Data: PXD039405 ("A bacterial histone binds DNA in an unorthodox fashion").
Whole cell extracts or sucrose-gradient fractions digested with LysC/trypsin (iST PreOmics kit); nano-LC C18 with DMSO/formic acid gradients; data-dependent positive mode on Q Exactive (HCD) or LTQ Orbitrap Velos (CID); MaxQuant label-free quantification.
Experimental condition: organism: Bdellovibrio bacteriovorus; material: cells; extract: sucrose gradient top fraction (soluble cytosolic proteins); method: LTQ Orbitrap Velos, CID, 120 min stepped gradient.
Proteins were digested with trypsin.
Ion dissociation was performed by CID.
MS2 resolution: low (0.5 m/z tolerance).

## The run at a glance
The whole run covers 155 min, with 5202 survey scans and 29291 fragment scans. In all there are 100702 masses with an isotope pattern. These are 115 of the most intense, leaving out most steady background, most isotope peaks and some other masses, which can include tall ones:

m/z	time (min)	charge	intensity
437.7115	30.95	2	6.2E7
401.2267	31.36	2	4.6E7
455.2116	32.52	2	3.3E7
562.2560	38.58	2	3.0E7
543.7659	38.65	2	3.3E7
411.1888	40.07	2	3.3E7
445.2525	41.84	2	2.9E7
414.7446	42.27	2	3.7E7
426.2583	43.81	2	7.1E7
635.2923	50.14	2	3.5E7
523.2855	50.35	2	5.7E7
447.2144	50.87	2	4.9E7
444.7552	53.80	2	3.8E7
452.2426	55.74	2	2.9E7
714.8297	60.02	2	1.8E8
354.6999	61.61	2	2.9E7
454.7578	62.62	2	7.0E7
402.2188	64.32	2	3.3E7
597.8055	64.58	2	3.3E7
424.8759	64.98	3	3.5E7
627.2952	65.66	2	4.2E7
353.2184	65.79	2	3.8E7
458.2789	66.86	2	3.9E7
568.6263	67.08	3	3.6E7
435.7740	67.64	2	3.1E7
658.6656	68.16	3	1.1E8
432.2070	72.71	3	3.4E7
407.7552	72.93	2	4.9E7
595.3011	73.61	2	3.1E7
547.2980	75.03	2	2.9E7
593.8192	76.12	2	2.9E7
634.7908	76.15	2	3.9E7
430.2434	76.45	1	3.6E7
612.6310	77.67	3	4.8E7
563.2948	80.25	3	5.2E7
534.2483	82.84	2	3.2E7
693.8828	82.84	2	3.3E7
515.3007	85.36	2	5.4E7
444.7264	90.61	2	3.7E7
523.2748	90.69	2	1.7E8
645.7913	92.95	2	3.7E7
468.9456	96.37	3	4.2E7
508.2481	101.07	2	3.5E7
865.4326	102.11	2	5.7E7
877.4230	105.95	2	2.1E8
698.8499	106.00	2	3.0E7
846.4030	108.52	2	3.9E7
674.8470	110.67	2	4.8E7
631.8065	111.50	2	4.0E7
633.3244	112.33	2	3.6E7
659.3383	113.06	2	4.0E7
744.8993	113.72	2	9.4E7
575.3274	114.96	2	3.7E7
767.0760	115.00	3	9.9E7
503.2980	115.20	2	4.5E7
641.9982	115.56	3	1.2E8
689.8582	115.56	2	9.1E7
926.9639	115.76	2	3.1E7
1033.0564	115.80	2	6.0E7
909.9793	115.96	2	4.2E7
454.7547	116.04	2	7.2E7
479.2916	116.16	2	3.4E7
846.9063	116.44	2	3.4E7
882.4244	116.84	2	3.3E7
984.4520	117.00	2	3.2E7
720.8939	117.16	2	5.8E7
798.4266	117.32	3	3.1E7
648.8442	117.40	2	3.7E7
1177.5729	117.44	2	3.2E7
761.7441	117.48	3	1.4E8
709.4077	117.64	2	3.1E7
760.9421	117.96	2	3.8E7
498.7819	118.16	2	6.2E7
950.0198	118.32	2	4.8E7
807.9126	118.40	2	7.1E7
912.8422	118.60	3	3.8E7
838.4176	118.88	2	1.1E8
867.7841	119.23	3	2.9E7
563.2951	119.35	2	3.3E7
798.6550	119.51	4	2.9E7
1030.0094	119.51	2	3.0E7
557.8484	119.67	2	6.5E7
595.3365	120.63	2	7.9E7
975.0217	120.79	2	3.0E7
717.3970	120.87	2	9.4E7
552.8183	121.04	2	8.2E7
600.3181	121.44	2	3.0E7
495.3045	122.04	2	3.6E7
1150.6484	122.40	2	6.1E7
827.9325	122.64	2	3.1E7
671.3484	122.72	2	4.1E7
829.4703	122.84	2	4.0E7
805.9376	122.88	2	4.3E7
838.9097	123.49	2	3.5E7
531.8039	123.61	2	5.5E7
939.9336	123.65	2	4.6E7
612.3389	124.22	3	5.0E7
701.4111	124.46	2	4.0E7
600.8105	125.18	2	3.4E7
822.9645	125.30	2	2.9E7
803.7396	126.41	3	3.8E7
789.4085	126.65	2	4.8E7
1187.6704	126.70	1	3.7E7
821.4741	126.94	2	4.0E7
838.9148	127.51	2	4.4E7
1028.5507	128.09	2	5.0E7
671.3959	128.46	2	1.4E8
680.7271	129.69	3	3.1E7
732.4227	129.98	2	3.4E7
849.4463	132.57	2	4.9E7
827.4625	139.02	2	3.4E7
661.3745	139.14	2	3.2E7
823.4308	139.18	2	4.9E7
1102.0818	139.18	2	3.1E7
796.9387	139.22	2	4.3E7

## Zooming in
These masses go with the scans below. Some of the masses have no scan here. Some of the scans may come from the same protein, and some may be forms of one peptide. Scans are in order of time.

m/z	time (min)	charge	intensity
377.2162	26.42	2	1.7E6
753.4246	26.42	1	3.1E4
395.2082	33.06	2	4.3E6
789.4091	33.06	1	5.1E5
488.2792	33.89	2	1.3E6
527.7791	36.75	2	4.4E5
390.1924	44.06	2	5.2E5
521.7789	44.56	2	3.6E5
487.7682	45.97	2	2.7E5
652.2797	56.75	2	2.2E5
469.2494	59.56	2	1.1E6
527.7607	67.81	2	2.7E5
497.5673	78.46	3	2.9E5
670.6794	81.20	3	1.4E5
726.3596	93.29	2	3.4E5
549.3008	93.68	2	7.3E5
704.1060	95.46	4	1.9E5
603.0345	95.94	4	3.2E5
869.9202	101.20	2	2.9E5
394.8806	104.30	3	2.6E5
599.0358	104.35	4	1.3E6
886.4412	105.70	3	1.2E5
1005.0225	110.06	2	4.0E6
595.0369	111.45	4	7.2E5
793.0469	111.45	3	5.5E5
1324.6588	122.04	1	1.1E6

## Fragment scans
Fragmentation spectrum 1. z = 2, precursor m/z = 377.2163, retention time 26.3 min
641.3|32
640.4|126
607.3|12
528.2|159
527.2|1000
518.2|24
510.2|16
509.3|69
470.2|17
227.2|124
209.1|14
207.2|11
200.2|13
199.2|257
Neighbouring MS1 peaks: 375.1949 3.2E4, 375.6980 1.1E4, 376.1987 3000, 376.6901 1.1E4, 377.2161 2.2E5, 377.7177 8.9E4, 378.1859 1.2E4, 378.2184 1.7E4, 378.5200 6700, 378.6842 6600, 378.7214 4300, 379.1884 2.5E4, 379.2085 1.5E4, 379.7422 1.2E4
Assignment: LLGDHAK - 99%
Protein: 3-oxoacyl-[acyl-carrier-protein] synthase 2 (fabF, Q6MLJ9)
What each peak is: 527.2: y5; 640.4: y6; 227.2: b2; 607.3: b6; 509.3: y5-H2O; 518.2: b5-H2O; 199.2: a2; 528.2: y5 13C; 641.3: y6 13C

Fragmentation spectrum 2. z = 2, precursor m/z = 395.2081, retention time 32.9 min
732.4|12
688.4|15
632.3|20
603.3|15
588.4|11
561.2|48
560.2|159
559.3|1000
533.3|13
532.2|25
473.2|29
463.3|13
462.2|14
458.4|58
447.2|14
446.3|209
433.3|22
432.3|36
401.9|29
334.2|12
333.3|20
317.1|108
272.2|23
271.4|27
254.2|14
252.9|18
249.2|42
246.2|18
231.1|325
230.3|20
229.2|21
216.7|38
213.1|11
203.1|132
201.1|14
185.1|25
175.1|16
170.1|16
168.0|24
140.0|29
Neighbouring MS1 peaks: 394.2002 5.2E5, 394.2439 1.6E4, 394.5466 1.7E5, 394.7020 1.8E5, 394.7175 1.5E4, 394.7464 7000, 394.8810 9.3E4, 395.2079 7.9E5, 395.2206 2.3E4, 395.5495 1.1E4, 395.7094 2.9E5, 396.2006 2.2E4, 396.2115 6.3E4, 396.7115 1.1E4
Assignment: TELEAAR - 99%
Protein: Short/branched chain specific acyl-CoA dehydrogenase, mitochondrial (Bd1973, Q6MLN4)
What each peak is: 175.1: y1; 317.1: y3; 446.3: y4; 559.3: y5; 231.1: b2; 473.2: b4; 229.2: y2-NH3; 203.1: a2; 447.2: y4 13C; 560.2: y5 13C

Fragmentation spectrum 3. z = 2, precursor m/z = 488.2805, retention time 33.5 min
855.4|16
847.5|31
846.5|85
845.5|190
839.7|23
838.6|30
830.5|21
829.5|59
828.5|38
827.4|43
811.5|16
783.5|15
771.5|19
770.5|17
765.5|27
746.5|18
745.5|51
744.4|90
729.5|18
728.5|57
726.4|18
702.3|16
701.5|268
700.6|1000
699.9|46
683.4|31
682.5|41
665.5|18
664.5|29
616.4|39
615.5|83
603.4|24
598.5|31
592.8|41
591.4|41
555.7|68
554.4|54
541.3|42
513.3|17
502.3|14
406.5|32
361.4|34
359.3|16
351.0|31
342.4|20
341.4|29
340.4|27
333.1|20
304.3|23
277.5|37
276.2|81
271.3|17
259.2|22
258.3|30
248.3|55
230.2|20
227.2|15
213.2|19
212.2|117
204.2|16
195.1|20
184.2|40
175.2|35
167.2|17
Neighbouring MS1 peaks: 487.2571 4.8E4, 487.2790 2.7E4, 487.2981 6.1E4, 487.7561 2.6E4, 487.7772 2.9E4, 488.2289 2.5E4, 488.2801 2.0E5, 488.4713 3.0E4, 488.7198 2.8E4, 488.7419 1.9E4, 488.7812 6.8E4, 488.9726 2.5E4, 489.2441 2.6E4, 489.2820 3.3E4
Assignment: M[Oxidation]KPEILTK - 99%
Protein: Short/branched chain specific acyl-CoA dehydrogenase, mitochondrial (Bd1973, Q6MLN4)
What each peak is: 361.4: y3; 603.4: y5; 700.6: y6; 276.2: b2; 502.3: b4; 615.5: b5; 728.5: b6; 829.5: b7; 230.2: y2-H2O; 682.5: y6-H2O; 258.3: b2-H2O; 616.4: b5 13C; 701.5: y6 13C; 729.5: b6 13C; 830.5: b7 13C

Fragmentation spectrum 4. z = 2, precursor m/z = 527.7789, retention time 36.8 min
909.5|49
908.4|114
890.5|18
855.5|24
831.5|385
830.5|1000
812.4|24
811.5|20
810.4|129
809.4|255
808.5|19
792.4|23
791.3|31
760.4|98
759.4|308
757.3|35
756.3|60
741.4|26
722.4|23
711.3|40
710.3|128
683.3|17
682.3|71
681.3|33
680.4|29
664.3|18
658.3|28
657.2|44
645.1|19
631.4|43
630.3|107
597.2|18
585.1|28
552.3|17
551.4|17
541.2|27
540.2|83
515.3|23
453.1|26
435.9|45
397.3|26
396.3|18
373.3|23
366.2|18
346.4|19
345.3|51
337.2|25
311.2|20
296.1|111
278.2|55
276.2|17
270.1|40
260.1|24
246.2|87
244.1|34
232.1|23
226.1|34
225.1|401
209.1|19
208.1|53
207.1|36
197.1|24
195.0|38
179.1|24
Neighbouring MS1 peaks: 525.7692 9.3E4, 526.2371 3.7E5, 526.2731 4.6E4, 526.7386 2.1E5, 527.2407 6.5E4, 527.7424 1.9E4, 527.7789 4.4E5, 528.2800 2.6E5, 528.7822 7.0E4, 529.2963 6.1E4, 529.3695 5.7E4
Assignment: SHAEDGIVVK - 99%
Protein: UvrABC system protein A (B9G79_07030, A0A1Z3N784)
What each peak is: 246.2: y2; 345.3: y3; 515.3: y5; 630.3: y6; 759.4: y7; 830.5: y8; 225.1: b2; 296.1: b3; 540.2: b5; 597.2: b6; 710.3: b7; 809.4: b8; 908.4: b9; 741.4: y7-H2O; 812.4: y8-H2O; 207.1: b2-H2O; 278.2: b3-H2O; 791.3: b8-H2O; 197.1: a2; 682.3: a7; 541.2: b5 13C; 631.4: y6 13C; 711.3: b7 13C; 760.4: y7 13C; 810.4: b8 13C; 831.5: y8 13C; 909.5: b9 13C

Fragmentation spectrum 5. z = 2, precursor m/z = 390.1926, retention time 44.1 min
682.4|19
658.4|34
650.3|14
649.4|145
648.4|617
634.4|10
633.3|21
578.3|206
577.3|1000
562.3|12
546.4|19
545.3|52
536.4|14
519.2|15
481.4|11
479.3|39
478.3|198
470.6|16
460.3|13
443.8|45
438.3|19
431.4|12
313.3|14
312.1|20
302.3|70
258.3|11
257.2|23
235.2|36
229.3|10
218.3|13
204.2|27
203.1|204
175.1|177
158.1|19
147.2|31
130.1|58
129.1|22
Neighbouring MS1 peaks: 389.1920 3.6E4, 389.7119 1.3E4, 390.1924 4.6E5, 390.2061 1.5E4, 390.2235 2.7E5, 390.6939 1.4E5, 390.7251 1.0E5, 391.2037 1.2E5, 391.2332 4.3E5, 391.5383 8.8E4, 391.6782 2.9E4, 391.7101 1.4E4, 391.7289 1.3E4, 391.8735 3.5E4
Assignment: MAVEMAK - 99%
Protein: 3-oxoacyl-[acyl-carrier-protein] synthase 2 (fabF, Q6MLJ9)
What each peak is: 147.2: y1; 478.3: y4; 577.3: y5; 648.4: y6; 203.1: b2; 302.3: b3; 562.3: b5; 633.3: b6; 129.1: y1-H2O; 130.1: y1-NH3; 545.3: b5-NH3; 175.1: a2; 479.3: y4 13C; 546.4: b5-NH3 13C; 578.3: y5 13C; 634.4: b6 13C; 649.4: y6 13C

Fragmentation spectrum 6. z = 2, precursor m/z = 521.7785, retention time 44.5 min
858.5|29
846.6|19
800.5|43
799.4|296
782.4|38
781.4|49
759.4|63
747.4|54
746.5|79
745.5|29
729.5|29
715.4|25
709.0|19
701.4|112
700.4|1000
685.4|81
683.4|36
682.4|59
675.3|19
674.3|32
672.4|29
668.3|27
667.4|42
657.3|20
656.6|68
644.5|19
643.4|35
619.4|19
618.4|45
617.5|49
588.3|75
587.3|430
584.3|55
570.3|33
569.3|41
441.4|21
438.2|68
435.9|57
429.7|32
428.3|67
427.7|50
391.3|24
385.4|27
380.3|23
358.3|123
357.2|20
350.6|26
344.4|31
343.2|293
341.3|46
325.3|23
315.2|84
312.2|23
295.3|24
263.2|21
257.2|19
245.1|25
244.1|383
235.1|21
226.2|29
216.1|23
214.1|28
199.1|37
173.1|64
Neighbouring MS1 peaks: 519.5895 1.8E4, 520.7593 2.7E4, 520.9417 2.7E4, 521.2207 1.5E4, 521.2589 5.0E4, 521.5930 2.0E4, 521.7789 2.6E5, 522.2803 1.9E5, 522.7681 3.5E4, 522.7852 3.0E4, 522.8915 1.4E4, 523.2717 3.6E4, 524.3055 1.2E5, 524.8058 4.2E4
Assignment: DGAVLQTNPK - 99%
Protein: VWFA domain-containing protein (Bd1483, Q6MMY6)
What each peak is: 358.3: y3; 587.3: y5; 700.4: y6; 173.1: b2; 343.2: b4; 584.3: b6; 685.4: b7; 569.3: y5-H2O; 682.4: y6-H2O; 325.3: b4-H2O; 438.2: b5-H2O; 667.4: b7-H2O; 781.4: b8-H2O; 216.1: a3; 315.2: a4; 244.1: y2 or b3; 799.4: b8 or y7; 588.3: y5 13C; 701.4: y6 13C

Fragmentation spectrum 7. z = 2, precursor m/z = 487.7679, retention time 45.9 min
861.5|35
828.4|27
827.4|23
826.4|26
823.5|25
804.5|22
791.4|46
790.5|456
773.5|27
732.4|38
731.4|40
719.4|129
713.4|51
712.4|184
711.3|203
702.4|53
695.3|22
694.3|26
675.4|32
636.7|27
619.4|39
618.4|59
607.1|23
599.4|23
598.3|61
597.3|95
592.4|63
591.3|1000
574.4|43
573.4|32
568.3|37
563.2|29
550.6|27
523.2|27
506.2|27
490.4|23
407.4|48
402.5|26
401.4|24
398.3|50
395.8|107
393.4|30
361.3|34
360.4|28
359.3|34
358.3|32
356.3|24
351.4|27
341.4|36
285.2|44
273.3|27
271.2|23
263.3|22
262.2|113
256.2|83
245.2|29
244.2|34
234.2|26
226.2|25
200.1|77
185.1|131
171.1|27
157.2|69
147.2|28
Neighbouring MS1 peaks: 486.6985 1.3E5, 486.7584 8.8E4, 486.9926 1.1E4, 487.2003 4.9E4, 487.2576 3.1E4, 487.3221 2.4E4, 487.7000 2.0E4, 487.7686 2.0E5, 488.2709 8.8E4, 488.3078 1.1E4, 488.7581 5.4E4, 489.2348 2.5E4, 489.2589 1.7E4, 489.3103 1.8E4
Assignment: ALAQPSPYK - 90%; ALAQPSYPK - 10%
The order of two neighbouring residues is in doubt.
Protein: UvrABC system protein A (B9G79_07030, A0A1Z3N784)
What each peak is under the best match: 147.2: y1; 407.4: y3; 591.3: y5; 719.4: y6; 790.5: y7; 395.8: y7++; 185.1: b2; 256.2: b3; 568.3: b6; 828.4: b8; 573.4: y5-H2O; 574.4: y5-NH3; 702.4: y6-NH3; 157.2: a2; 592.4: y5 13C; 791.4: y7 13C

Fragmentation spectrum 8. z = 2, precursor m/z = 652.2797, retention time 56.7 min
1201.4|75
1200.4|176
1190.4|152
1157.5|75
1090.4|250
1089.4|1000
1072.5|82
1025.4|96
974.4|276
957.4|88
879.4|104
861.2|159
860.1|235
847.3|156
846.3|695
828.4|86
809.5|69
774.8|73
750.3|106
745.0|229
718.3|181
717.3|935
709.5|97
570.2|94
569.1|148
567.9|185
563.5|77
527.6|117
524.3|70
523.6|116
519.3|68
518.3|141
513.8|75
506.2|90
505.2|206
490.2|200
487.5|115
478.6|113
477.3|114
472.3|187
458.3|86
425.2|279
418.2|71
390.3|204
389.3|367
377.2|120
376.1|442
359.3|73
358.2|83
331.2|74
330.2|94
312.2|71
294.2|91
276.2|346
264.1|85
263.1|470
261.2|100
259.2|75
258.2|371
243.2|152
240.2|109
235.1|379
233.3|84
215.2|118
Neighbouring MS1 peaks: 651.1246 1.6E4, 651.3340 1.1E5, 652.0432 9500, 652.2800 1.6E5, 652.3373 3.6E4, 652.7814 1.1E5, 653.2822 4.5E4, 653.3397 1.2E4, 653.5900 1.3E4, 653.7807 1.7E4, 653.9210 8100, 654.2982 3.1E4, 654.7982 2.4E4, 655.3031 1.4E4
Assignment: LTDQEYEMM[Oxidation]K - 70%; LTDQEYEM[Oxidation]MK - 30%
The site of the modification is ambiguous.
Protein: Putative integral membrane protein containing HD domain (Bd2421, Q6MKH2)
What each peak is under the best match: 294.2: y2; 425.2: y3; 717.3: y5; 846.3: y6; 974.4: y7; 1089.4: y8; 1190.4: y9; 215.2: b2; 330.2: b3; 458.3: b4; 750.3: b6; 879.4: b7; 1157.5: b9; 276.2: y2-H2O; 828.4: y6-H2O; 957.4: y7-NH3; 312.2: b3-H2O; 718.3: y5 13C; 847.3: y6 13C; 1090.4: y8 13C

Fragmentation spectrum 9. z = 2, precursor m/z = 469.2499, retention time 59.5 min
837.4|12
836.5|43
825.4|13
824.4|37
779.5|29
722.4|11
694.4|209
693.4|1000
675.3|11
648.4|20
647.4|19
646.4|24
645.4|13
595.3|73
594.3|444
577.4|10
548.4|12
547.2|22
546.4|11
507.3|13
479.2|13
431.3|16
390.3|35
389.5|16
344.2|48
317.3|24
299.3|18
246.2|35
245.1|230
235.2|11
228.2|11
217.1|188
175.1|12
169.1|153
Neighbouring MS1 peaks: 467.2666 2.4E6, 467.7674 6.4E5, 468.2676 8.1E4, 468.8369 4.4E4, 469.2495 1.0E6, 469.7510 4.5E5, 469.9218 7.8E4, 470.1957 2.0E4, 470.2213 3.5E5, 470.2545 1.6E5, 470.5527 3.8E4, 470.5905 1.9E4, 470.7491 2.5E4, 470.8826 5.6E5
Assignment: LMVYNAAR - 99%
Protein: Short/branched chain specific acyl-CoA dehydrogenase, mitochondrial (Bd1973, Q6MLN4)
What each peak is: 175.1: y1; 246.2: y2; 317.3: y3; 594.3: y5; 693.4: y6; 824.4: y7; 245.1: b2; 344.2: b3; 507.3: b4; 217.1: a2; 595.3: y5 13C; 694.4: y6 13C; 825.4: y7 13C

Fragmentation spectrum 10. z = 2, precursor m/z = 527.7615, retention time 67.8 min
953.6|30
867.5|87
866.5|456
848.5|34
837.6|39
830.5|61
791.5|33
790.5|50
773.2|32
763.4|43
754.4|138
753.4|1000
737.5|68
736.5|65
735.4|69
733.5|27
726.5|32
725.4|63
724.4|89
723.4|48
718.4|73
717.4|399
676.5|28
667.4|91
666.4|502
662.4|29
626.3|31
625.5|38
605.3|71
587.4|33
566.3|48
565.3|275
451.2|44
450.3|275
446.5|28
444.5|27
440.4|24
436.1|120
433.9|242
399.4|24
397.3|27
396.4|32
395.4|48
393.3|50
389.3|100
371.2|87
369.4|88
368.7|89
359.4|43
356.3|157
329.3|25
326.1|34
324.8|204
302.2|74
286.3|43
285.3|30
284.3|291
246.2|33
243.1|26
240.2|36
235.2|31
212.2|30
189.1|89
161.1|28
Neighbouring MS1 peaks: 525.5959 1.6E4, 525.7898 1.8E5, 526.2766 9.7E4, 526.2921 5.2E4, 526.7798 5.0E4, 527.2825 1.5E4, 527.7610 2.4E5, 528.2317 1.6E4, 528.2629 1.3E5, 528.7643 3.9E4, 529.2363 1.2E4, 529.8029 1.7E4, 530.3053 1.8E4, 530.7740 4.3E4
Assignment: TSLSTDGFAR - 99%
Protein: VWFA domain-containing protein (Bd1483, Q6MMY6)
What each peak is: 246.2: y2; 393.3: y3; 450.3: y4; 565.3: y5; 666.4: y6; 753.4: y7; 866.5: y8; 433.9: y8++; 953.6: y9; 189.1: b2; 302.2: b3; 389.3: b4; 605.3: b6; 662.4: b7; 324.8: y6-H2O++; 735.4: y7-H2O; 848.5: y8-H2O; 284.3: b3-H2O; 371.2: b4-H2O; 587.4: b6-H2O; 161.1: a2; 451.2: y4 13C; 566.3: y5 13C; 667.4: y6 13C; 754.4: y7 13C; 867.5: y8 13C

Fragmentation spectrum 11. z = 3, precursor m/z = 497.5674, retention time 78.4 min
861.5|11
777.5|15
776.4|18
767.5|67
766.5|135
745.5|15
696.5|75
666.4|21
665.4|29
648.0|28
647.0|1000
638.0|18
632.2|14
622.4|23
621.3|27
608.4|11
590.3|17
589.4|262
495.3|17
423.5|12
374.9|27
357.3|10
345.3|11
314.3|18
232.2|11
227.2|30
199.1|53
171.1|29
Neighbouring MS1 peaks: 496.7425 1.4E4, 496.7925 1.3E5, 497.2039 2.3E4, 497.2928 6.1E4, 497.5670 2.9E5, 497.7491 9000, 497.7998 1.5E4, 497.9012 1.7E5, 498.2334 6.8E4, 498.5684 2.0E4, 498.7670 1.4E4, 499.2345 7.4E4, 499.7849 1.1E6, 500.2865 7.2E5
Assignment: VVDPLTYAHC[Carbamidomethyl]C[Carbamidomethyl]R - 90%
Protein: Putative integral membrane protein containing HD domain (Bd2421, Q6MKH2)
What each peak is: 589.4: y9++; 647.0: y10++; 696.5: y11++; 199.1: b2; 171.1: a2

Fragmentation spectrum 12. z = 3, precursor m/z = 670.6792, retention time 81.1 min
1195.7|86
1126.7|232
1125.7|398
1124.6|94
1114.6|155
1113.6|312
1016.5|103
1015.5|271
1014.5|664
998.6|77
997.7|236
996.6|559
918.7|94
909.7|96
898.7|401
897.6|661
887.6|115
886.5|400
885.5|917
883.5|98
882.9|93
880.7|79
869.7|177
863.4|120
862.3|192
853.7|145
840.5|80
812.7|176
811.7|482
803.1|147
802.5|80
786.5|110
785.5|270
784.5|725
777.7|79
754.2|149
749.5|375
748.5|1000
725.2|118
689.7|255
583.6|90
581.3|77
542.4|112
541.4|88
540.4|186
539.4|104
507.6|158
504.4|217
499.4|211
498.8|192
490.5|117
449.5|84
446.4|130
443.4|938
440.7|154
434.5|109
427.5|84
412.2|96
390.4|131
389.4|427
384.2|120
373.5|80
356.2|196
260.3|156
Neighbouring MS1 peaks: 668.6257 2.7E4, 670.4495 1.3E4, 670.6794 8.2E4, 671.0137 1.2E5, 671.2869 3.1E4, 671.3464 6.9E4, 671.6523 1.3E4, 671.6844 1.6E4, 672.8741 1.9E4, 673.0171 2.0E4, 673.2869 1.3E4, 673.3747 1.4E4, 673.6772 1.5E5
Assignment: ERGNTILLVEHDEDTIR - 99%
Protein: UvrABC system protein A (B9G79_07030, A0A1Z3N784)
What each peak is: 389.4: y3; 504.4: y4; 748.5: y6; 885.5: y7; 443.4: y7++; 1014.5: y8; 1113.6: y9; 777.7: y13++; 784.5: b7; 897.6: b8; 449.5: b8++; 996.6: b9; 1125.7: b10; 689.7: b12++; 754.2: b13++; 811.7: b14++; 862.3: b15++; 918.7: b16++; 540.4: b5-H2O; 880.7: b8-NH3; 802.5: b14-H2O++; 909.7: b16-H2O++; 498.8: b9++ or y8-H2O++; 390.4: y3 13C; 749.5: y6 13C; 785.5: b7 13C; 886.5: y7 13C; 898.7: b8 13C; 997.7: b9 13C; 1015.5: y8 13C; 1114.6: y9 13C; 1126.7: b10 13C

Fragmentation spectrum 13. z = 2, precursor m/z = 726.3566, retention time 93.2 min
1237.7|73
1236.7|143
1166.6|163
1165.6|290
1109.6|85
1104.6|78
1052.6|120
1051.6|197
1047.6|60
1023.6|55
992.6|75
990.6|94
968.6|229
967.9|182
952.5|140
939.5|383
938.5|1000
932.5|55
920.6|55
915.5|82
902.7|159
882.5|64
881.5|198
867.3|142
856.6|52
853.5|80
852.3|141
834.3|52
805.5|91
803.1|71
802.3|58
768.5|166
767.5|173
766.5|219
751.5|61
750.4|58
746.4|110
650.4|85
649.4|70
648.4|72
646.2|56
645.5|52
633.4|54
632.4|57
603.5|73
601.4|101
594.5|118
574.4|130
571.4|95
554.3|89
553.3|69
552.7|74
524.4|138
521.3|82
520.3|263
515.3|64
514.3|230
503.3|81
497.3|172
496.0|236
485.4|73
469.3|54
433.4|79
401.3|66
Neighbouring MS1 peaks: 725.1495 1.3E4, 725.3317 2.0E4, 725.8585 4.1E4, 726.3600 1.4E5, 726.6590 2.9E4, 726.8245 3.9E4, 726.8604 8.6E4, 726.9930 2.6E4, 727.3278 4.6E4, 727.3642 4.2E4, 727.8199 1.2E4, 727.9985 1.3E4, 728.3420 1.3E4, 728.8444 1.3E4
Assignment: NTANLGDVFSTNAK - 99%
Protein: VWFA domain-containing protein (Bd1483, Q6MMY6)
What each peak is: 433.4: y4; 520.3: y5; 766.5: y7; 881.5: y8; 938.5: y9; 1051.6: y10; 1165.6: y11; 1236.7: y12; 401.3: b4; 514.3: b5; 571.4: b6; 932.5: b9; 503.3: y5-NH3; 650.4: y6-NH3; 920.6: y9-H2O; 497.3: b5-NH3; 553.3: b6-H2O; 554.3: b6-NH3; 915.5: b9-NH3; 515.3: b5 13C; 521.3: y5 13C; 882.5: y8 13C; 939.5: y9 13C; 1052.6: y10 13C; 1166.6: y11 13C; 1237.7: y12 13C

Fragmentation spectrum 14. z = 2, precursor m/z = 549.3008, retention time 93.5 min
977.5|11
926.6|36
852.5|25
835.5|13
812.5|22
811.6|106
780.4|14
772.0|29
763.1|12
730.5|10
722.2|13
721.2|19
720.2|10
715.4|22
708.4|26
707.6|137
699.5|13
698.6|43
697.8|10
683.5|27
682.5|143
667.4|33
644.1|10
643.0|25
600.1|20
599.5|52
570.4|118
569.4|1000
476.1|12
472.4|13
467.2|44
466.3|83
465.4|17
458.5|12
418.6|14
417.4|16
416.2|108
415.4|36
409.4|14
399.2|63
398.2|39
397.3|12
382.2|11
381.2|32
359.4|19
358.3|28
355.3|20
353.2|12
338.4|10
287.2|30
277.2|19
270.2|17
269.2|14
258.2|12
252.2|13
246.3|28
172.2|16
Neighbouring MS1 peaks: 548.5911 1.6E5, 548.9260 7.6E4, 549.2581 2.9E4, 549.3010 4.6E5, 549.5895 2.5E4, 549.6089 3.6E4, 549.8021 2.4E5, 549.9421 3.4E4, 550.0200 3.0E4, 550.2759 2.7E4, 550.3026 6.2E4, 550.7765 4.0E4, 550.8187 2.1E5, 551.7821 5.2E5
Assignment: NGDEIPLIAR - 99%
Protein: Putative integral membrane protein containing HD domain (Bd2421, Q6MKH2)
What each peak is: 246.3: y2; 569.4: y5; 682.5: y6; 811.6: y7; 926.6: y8; 287.2: b3; 416.2: b4; 852.5: b8; 398.2: b4-H2O; 399.2: b4-NH3; 417.4: b4 13C; 570.4: y5 13C; 683.5: y6 13C; 812.5: y7 13C

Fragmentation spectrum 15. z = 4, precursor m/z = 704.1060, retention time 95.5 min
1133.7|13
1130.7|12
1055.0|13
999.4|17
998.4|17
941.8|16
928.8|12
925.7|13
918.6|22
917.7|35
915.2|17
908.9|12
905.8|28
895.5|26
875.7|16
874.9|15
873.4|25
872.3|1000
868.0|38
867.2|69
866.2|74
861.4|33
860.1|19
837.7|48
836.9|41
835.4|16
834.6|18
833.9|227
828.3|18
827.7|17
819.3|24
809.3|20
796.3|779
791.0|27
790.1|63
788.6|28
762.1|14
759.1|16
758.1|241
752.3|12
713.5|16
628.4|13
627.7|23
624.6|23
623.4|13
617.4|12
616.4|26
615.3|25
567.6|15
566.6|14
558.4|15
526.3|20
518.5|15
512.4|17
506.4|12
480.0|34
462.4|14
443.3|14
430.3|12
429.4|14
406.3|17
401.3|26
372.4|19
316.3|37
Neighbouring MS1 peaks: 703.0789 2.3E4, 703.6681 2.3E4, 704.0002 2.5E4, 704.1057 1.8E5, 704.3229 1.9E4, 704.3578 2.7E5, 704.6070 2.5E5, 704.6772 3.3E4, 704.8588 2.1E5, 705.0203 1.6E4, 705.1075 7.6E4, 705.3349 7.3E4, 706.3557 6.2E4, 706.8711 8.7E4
Assignment: AEDINYINAHGTSTPVGDGLETAAIKR - 99%
Protein: 3-oxoacyl-[acyl-carrier-protein] synthase 2 (fabF, Q6MLJ9)
What each peak is: 788.6: y7; 480.0: y9++; 905.8: y18++; 872.3: y25+++; 316.3: b3; 758.1: y15++ or y22+++; 833.9: y24+++ or b16-H2O++

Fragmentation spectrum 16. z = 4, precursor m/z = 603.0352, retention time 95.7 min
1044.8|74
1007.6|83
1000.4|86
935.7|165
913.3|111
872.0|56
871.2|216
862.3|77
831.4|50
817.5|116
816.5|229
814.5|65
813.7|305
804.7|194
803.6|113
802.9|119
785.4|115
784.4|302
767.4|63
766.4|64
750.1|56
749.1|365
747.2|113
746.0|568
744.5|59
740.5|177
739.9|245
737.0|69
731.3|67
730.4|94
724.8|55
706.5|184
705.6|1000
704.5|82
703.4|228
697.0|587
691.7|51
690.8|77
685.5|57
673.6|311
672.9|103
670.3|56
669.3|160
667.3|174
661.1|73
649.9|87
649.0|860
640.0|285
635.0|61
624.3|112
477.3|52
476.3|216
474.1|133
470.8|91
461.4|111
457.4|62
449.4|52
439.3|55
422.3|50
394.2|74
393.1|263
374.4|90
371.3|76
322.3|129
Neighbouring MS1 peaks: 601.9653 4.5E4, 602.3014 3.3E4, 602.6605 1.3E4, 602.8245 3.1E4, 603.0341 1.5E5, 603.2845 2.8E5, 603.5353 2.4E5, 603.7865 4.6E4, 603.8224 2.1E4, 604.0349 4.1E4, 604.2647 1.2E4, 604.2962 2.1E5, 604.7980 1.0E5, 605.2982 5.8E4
Assignment: SDM[Oxidation]THARPALTVLSEDEM[Oxidation]AFR - 90%
Protein: Short/branched chain specific acyl-CoA dehydrogenase, mitochondrial (Bd1973, Q6MLN4)
What each peak is: 322.3: y2; 393.1: y3; 669.3: y5; 784.4: y6; 913.3: y7; 1000.4: y8; 649.0: b12++; 705.6: b13++; 470.8: b13+++; 749.1: b14++; 813.7: b15++; 871.2: b16++; 935.7: b17++; 624.3: b17+++; 746.0: b20+++; 766.4: y6-H2O; 640.0: b12-H2O++; 394.2: y3 13C; 670.3: y5 13C; 785.4: y6 13C

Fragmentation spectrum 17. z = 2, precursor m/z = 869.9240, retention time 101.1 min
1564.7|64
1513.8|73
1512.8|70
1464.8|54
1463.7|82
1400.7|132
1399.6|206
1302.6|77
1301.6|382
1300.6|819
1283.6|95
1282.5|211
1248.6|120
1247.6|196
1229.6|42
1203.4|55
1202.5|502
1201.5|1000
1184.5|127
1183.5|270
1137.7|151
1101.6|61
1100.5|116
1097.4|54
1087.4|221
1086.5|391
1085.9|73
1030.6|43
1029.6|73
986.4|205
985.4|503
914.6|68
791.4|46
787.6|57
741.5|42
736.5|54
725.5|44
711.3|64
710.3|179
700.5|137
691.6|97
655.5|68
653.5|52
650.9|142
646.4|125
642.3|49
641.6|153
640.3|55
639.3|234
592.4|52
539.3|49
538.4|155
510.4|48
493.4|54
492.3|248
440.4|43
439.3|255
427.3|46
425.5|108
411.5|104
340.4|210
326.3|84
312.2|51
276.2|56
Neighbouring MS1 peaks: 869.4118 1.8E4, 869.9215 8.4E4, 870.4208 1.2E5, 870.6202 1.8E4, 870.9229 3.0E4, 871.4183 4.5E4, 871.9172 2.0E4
Assignment: IILVVDTC[Carbamidomethyl]DAM[Oxidation]SETR - 99%
Protein: Putative integral membrane protein containing HD domain (Bd2421, Q6MKH2)
What each peak is: 276.2: y2; 492.3: y4; 639.3: y5; 710.3: y6; 985.4: y8; 1086.5: y9; 1201.5: y10; 1300.6: y11; 650.9: y11++; 1399.6: y12; 700.5: y12++; 1512.8: y13; 340.4: b3; 439.3: b4; 538.4: b5; 653.5: b6; 914.6: b8; 1029.6: b9; 1100.5: b10; 1247.6: b11; 1463.7: b13; 1564.7: b14; 1183.5: y10-H2O; 592.4: y10-H2O++; 1282.5: y11-H2O; 736.5: b7-H2O; 1229.6: b11-H2O; 312.2: a3; 411.5: a4; 510.4: a5; 440.4: b4 13C; 493.4: y4 13C; 539.3: b5 13C; 640.3: y5 13C; 711.3: y6 13C; 986.4: y8 13C; 1030.6: b9 13C; 1087.4: y9 13C; 1101.6: b10 13C; 1202.5: y10 13C; 1248.6: b11 13C; 1301.6: y11 13C; 1400.7: y12 13C; 1464.8: b13 13C; 1513.8: y13 13C

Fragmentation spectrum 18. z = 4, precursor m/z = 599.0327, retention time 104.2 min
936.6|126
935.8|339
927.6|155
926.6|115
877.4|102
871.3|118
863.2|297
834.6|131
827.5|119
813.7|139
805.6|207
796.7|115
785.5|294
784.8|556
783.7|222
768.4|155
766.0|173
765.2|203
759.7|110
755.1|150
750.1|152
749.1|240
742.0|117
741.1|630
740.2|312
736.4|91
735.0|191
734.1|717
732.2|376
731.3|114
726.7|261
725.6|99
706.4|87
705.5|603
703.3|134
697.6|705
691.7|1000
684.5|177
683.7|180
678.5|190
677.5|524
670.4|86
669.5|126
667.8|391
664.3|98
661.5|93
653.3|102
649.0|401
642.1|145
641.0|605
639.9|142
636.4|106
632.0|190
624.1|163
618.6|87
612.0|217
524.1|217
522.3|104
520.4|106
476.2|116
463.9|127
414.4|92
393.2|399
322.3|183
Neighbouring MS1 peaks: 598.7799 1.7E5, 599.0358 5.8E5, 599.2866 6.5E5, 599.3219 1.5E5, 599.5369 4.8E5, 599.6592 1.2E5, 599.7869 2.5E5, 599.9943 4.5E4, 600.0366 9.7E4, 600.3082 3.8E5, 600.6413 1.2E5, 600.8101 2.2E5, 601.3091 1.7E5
Against scan 16, this peptide measures about 16.01 Da lighter. Shared peaks include scan 16's y3 and y5. Shifted by that mass, divided by the ion's charge: that scan's b12++ to 641.0, b13++ to 697.6, b14++ to 741.1, b15++ to 805.6, b16++ to 863.2.
Assignment: SDMTHARPALTVLSEDEM[Oxidation]AFR - 75%; SDM[Oxidation]THARPALTVLSEDEMAFR - 10%
The site of the modification is ambiguous.
Protein: Short/branched chain specific acyl-CoA dehydrogenase, mitochondrial (Bd1973, Q6MLN4)
What each peak is under the best match: 393.2: y3; 669.5: y5; 641.0: b12++; 697.6: b13++; 741.1: b14++; 805.6: b15++; 863.2: b16++; 927.6: b17++; 667.8: b18+++; 691.7: b19+++; 522.3: y4-H2O; 322.3: y2 or b6++

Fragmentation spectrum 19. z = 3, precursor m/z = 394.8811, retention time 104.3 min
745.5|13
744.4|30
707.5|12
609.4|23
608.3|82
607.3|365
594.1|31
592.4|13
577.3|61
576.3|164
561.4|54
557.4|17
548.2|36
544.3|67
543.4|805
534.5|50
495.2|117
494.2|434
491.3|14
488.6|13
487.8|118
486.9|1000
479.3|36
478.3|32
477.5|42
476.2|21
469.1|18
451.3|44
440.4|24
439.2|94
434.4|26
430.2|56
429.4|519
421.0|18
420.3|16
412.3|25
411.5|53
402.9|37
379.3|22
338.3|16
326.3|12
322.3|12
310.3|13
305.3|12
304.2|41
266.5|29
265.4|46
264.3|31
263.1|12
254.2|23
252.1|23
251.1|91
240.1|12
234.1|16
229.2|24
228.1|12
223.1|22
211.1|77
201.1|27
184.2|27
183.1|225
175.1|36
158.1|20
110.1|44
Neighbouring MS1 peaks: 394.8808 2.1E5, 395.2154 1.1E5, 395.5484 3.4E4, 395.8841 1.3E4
Assignment: unassigned

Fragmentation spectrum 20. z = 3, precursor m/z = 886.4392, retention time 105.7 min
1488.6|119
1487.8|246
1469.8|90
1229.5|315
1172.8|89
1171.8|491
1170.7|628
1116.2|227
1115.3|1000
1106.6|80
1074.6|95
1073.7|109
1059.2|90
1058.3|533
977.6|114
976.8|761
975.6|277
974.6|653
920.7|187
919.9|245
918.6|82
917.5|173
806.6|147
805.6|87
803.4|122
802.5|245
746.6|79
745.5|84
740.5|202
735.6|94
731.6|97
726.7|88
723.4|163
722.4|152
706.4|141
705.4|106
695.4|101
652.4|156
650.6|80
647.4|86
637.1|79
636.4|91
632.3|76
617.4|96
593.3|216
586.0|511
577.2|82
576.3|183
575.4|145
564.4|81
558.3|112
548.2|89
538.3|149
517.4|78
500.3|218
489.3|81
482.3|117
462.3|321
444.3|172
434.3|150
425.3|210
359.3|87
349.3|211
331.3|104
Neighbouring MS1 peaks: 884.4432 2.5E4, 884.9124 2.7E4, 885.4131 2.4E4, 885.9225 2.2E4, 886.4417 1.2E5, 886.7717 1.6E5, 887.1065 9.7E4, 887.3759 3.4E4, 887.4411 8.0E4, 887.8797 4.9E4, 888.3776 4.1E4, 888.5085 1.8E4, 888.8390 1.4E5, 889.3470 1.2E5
Assignment: AEDINYINAHGTSTPVGDGLETAAIK - 99%
Protein: 3-oxoacyl-[acyl-carrier-protein] synthase 2 (fabF, Q6MLJ9)
What each peak is: 331.3: y3; 632.3: y6; 745.5: y7; 802.5: y8; 917.5: y9; 974.6: y10; 1073.7: y11; 1170.7: y12; 586.0: y12++; 636.4: y13++; 976.8: y20++; 1058.3: y21++; 1115.3: y22++; 1229.5: y24++; 706.4: b6; 650.6: b12++; 1487.8: b14; 803.4: y8 13C; 918.6: y9 13C; 975.6: y10 13C; 1074.6: y11 13C; 1488.6: b14 13C

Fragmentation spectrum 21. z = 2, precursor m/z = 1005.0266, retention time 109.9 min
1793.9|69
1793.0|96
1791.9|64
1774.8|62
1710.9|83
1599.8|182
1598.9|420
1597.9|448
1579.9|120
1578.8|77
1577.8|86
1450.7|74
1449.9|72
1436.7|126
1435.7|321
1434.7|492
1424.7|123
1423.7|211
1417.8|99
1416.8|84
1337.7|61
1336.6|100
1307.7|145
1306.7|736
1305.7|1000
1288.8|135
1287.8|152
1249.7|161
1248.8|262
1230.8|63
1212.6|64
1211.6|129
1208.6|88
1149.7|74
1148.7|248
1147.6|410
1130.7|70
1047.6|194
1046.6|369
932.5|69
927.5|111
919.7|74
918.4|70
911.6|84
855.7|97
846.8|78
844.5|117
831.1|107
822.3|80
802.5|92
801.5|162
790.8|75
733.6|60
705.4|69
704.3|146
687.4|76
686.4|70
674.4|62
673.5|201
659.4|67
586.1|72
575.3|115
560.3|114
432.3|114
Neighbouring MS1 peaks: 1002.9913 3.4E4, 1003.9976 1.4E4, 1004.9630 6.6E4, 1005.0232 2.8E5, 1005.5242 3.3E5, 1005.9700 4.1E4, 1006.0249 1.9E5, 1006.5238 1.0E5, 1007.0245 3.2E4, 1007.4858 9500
Assignment: IGQIYEGTTNMQLQTIAK - 99%
Protein: Short/branched chain specific acyl-CoA dehydrogenase, mitochondrial (Bd1973, Q6MLN4)
What each peak is: 432.3: y4; 560.3: y5; 673.5: y6; 801.5: y7; 932.5: y8; 1046.6: y9; 1147.6: y10; 1248.8: y11; 1305.7: y12; 1434.7: y13; 1597.9: y14; 1710.9: y15; 575.3: b5; 704.3: b6; 1208.6: b11; 1336.6: b12; 1577.8: b14; 1791.9: b16; 1130.7: y10-NH3; 1230.8: y11-H2O; 1287.8: y12-H2O; 1416.8: y13-H2O; 1417.8: y13-NH3; 1579.9: y14-H2O; 686.4: b6-H2O; 687.4: b6-NH3; 844.5: b8-H2O; 1774.8: b16-NH3; 674.4: y6 13C; 705.4: b6 13C; 802.5: y7 13C; 1047.6: y9 13C; 1148.7: y10 13C; 1249.7: y11 13C; 1288.8: y12-H2O 13C; 1306.7: y12 13C; 1337.7: b12 13C; 1435.7: y13 13C; 1578.8: b14 13C; 1598.9: y14 13C

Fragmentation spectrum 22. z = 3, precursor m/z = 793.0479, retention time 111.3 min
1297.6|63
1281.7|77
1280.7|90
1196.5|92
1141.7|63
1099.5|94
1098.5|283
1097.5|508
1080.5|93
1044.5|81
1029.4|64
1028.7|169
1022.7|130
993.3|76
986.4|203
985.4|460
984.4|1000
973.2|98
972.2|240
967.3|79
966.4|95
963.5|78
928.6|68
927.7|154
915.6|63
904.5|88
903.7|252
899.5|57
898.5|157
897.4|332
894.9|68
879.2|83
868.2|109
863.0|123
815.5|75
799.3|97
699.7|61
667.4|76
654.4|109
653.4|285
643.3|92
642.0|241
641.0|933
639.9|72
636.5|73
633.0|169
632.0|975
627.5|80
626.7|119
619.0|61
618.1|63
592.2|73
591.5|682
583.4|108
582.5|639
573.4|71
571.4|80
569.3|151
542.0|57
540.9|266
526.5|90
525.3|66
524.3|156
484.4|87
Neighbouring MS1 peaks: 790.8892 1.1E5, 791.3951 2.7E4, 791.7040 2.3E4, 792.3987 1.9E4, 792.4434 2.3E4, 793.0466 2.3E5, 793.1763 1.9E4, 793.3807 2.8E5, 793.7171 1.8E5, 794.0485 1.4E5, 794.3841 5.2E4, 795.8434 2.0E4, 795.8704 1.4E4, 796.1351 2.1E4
Assignment: SDMTHARPALTVLSEDEMAFR - 99%
Protein: Short/branched chain specific acyl-CoA dehydrogenase, mitochondrial (Bd1973, Q6MLN4)
What each peak is: 524.3: y4; 653.4: y5; 897.4: y7; 984.4: y8; 1097.5: y9; 1196.5: y10; 1297.6: y11; 868.2: y15++; 903.7: y16++; 972.2: y17++; 1022.7: y18++; 643.3: b6; 799.3: b7; 484.4: b9++; 1080.5: b10; 540.9: b10++; 591.5: b11++; 1280.7: b12; 641.0: b12++; 863.0: b16++; 927.7: b17++; 993.3: b18++; 1028.7: b19++; 966.4: y8-H2O; 582.5: b11-H2O++; 632.0: b12-H2O++; 525.3: y4 13C; 654.4: y5 13C; 898.5: y7 13C; 985.4: y8 13C; 1098.5: y9 13C; 1281.7: b12 13C

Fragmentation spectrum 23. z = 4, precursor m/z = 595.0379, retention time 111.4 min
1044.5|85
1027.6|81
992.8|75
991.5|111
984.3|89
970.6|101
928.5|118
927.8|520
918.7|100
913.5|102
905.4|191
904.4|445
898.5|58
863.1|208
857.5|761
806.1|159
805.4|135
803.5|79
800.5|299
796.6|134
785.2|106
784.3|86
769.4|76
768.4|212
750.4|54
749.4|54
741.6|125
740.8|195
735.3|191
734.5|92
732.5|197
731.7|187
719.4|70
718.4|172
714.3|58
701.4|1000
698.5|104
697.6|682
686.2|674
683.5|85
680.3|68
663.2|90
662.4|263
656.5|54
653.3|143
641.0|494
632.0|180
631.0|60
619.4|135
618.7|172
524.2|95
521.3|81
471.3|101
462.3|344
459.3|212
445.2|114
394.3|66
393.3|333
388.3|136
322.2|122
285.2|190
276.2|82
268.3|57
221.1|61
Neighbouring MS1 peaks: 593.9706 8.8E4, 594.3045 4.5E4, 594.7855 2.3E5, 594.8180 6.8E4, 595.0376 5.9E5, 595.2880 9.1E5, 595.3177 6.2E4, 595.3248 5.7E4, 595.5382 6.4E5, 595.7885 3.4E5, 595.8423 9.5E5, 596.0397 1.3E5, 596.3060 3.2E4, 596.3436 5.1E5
Same neutral mass as scan 22, at another charge and at about the same time. Recurring here: scan 22's b12++, b16++, b17++, y4, y5 and y8.
Assignment: SDMTHARPALTVLSEDEMAFR - 99%
Protein: Short/branched chain specific acyl-CoA dehydrogenase, mitochondrial (Bd1973, Q6MLN4)
What each peak is: 322.2: y2; 393.3: y3; 524.2: y4; 653.3: y5; 768.4: y6; 984.3: y8; 741.6: y13++; 641.0: b12++; 697.6: b13++; 740.8: b14++; 805.4: b15++; 863.1: b16++; 927.8: b17++; 686.2: b19+++; 735.3: b20+++; 750.4: y6-H2O; 632.0: b12-H2O++; 796.6: b15-H2O++; 918.7: b17-H2O++; 394.3: y3 13C; 769.4: y6 13C

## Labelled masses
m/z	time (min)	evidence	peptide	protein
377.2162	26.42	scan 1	LLGDHAK	fabF
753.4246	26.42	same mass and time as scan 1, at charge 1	LLGDHAK	fabF
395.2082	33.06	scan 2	TELEAAR	Short/branched chain specific acyl-CoA dehydrogenase, mitochondrial (Q6MLN4)
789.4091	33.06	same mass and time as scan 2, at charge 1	TELEAAR	Short/branched chain specific acyl-CoA dehydrogenase, mitochondrial (Q6MLN4)
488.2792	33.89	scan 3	M[Oxidation]KPEILTK	Short/branched chain specific acyl-CoA dehydrogenase, mitochondrial (Q6MLN4)
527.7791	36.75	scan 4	SHAEDGIVVK	UvrABC system protein A (A0A1Z3N784)
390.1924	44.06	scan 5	MAVEMAK	fabF
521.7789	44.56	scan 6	DGAVLQTNPK	VWFA domain-containing protein (Q6MMY6)
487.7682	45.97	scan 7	ALAQPSPYK	UvrABC system protein A (A0A1Z3N784)
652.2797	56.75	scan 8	LTDQEYEMM[Oxidation]K (site uncertain)	Putative integral membrane protein containing HD domain (Q6MKH2)
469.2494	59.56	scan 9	LMVYNAAR	Short/branched chain specific acyl-CoA dehydrogenase, mitochondrial (Q6MLN4)
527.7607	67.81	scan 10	TSLSTDGFAR	VWFA domain-containing protein (Q6MMY6)
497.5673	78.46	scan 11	VVDPLTYAHC[Carbamidomethyl]C[Carbamidomethyl]R	Putative integral membrane protein containing HD domain (Q6MKH2)
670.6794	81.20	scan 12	ERGNTILLVEHDEDTIR	UvrABC system protein A (A0A1Z3N784)
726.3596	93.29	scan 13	NTANLGDVFSTNAK	VWFA domain-containing protein (Q6MMY6)
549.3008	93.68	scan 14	NGDEIPLIAR	Putative integral membrane protein containing HD domain (Q6MKH2)
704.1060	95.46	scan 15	AEDINYINAHGTSTPVGDGLETAAIKR	fabF
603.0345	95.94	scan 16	SDM[Oxidation]THARPALTVLSEDEM[Oxidation]AFR	Short/branched chain specific acyl-CoA dehydrogenase, mitochondrial (Q6MLN4)
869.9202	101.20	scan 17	IILVVDTC[Carbamidomethyl]DAM[Oxidation]SETR	Putative integral membrane protein containing HD domain (Q6MKH2)
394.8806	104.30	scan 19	unknown	-
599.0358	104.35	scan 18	SDMTHARPALTVLSEDEM[Oxidation]AFR (site uncertain)	Short/branched chain specific acyl-CoA dehydrogenase, mitochondrial (Q6MLN4)
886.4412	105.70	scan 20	AEDINYINAHGTSTPVGDGLETAAIK	fabF
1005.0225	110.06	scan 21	IGQIYEGTTNMQLQTIAK	Short/branched chain specific acyl-CoA dehydrogenase, mitochondrial (Q6MLN4)
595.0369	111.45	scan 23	SDMTHARPALTVLSEDEMAFR	Short/branched chain specific acyl-CoA dehydrogenase, mitochondrial (Q6MLN4)
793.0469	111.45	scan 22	SDMTHARPALTVLSEDEMAFR	Short/branched chain specific acyl-CoA dehydrogenase, mitochondrial (Q6MLN4)
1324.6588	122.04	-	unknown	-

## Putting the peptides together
- Scans 1, 5, 15 and 20: 4 peptides of 3-oxoacyl-[acyl-carrier-protein] synthase 2 (fabF, Q6MLJ9). These scans cover residues 93-99 and 304-337 of its 423 residues.
- Scans 2, 3, 9, 16, 18, 21, 22 and 23: 5 peptides of Short/branched chain specific acyl-CoA dehydrogenase, mitochondrial (Bd1973, Q6MLN4). These scans cover residues 2-22, 46-53, 298-312 and 366-383 of its 388 residues.
- Scans 4, 7 and 12: 3 peptides of UvrABC system protein A (B9G79_07030, A0A1Z3N784). These scans cover residues 2-11, 463-479 and 591-599 of its 866 residues.
- Scans 6, 10 and 13: 3 peptides of VWFA domain-containing protein (Bd1483, Q6MMY6). These scans cover residues 111-120, 133-146 and 240-249 of its 353 residues.
- Scans 8, 11, 14 and 17: 4 peptides of Putative integral membrane protein containing HD domain (Bd2421, Q6MKH2). These scans cover residues 25-36, 83-92 and 135-159 of its 215 residues.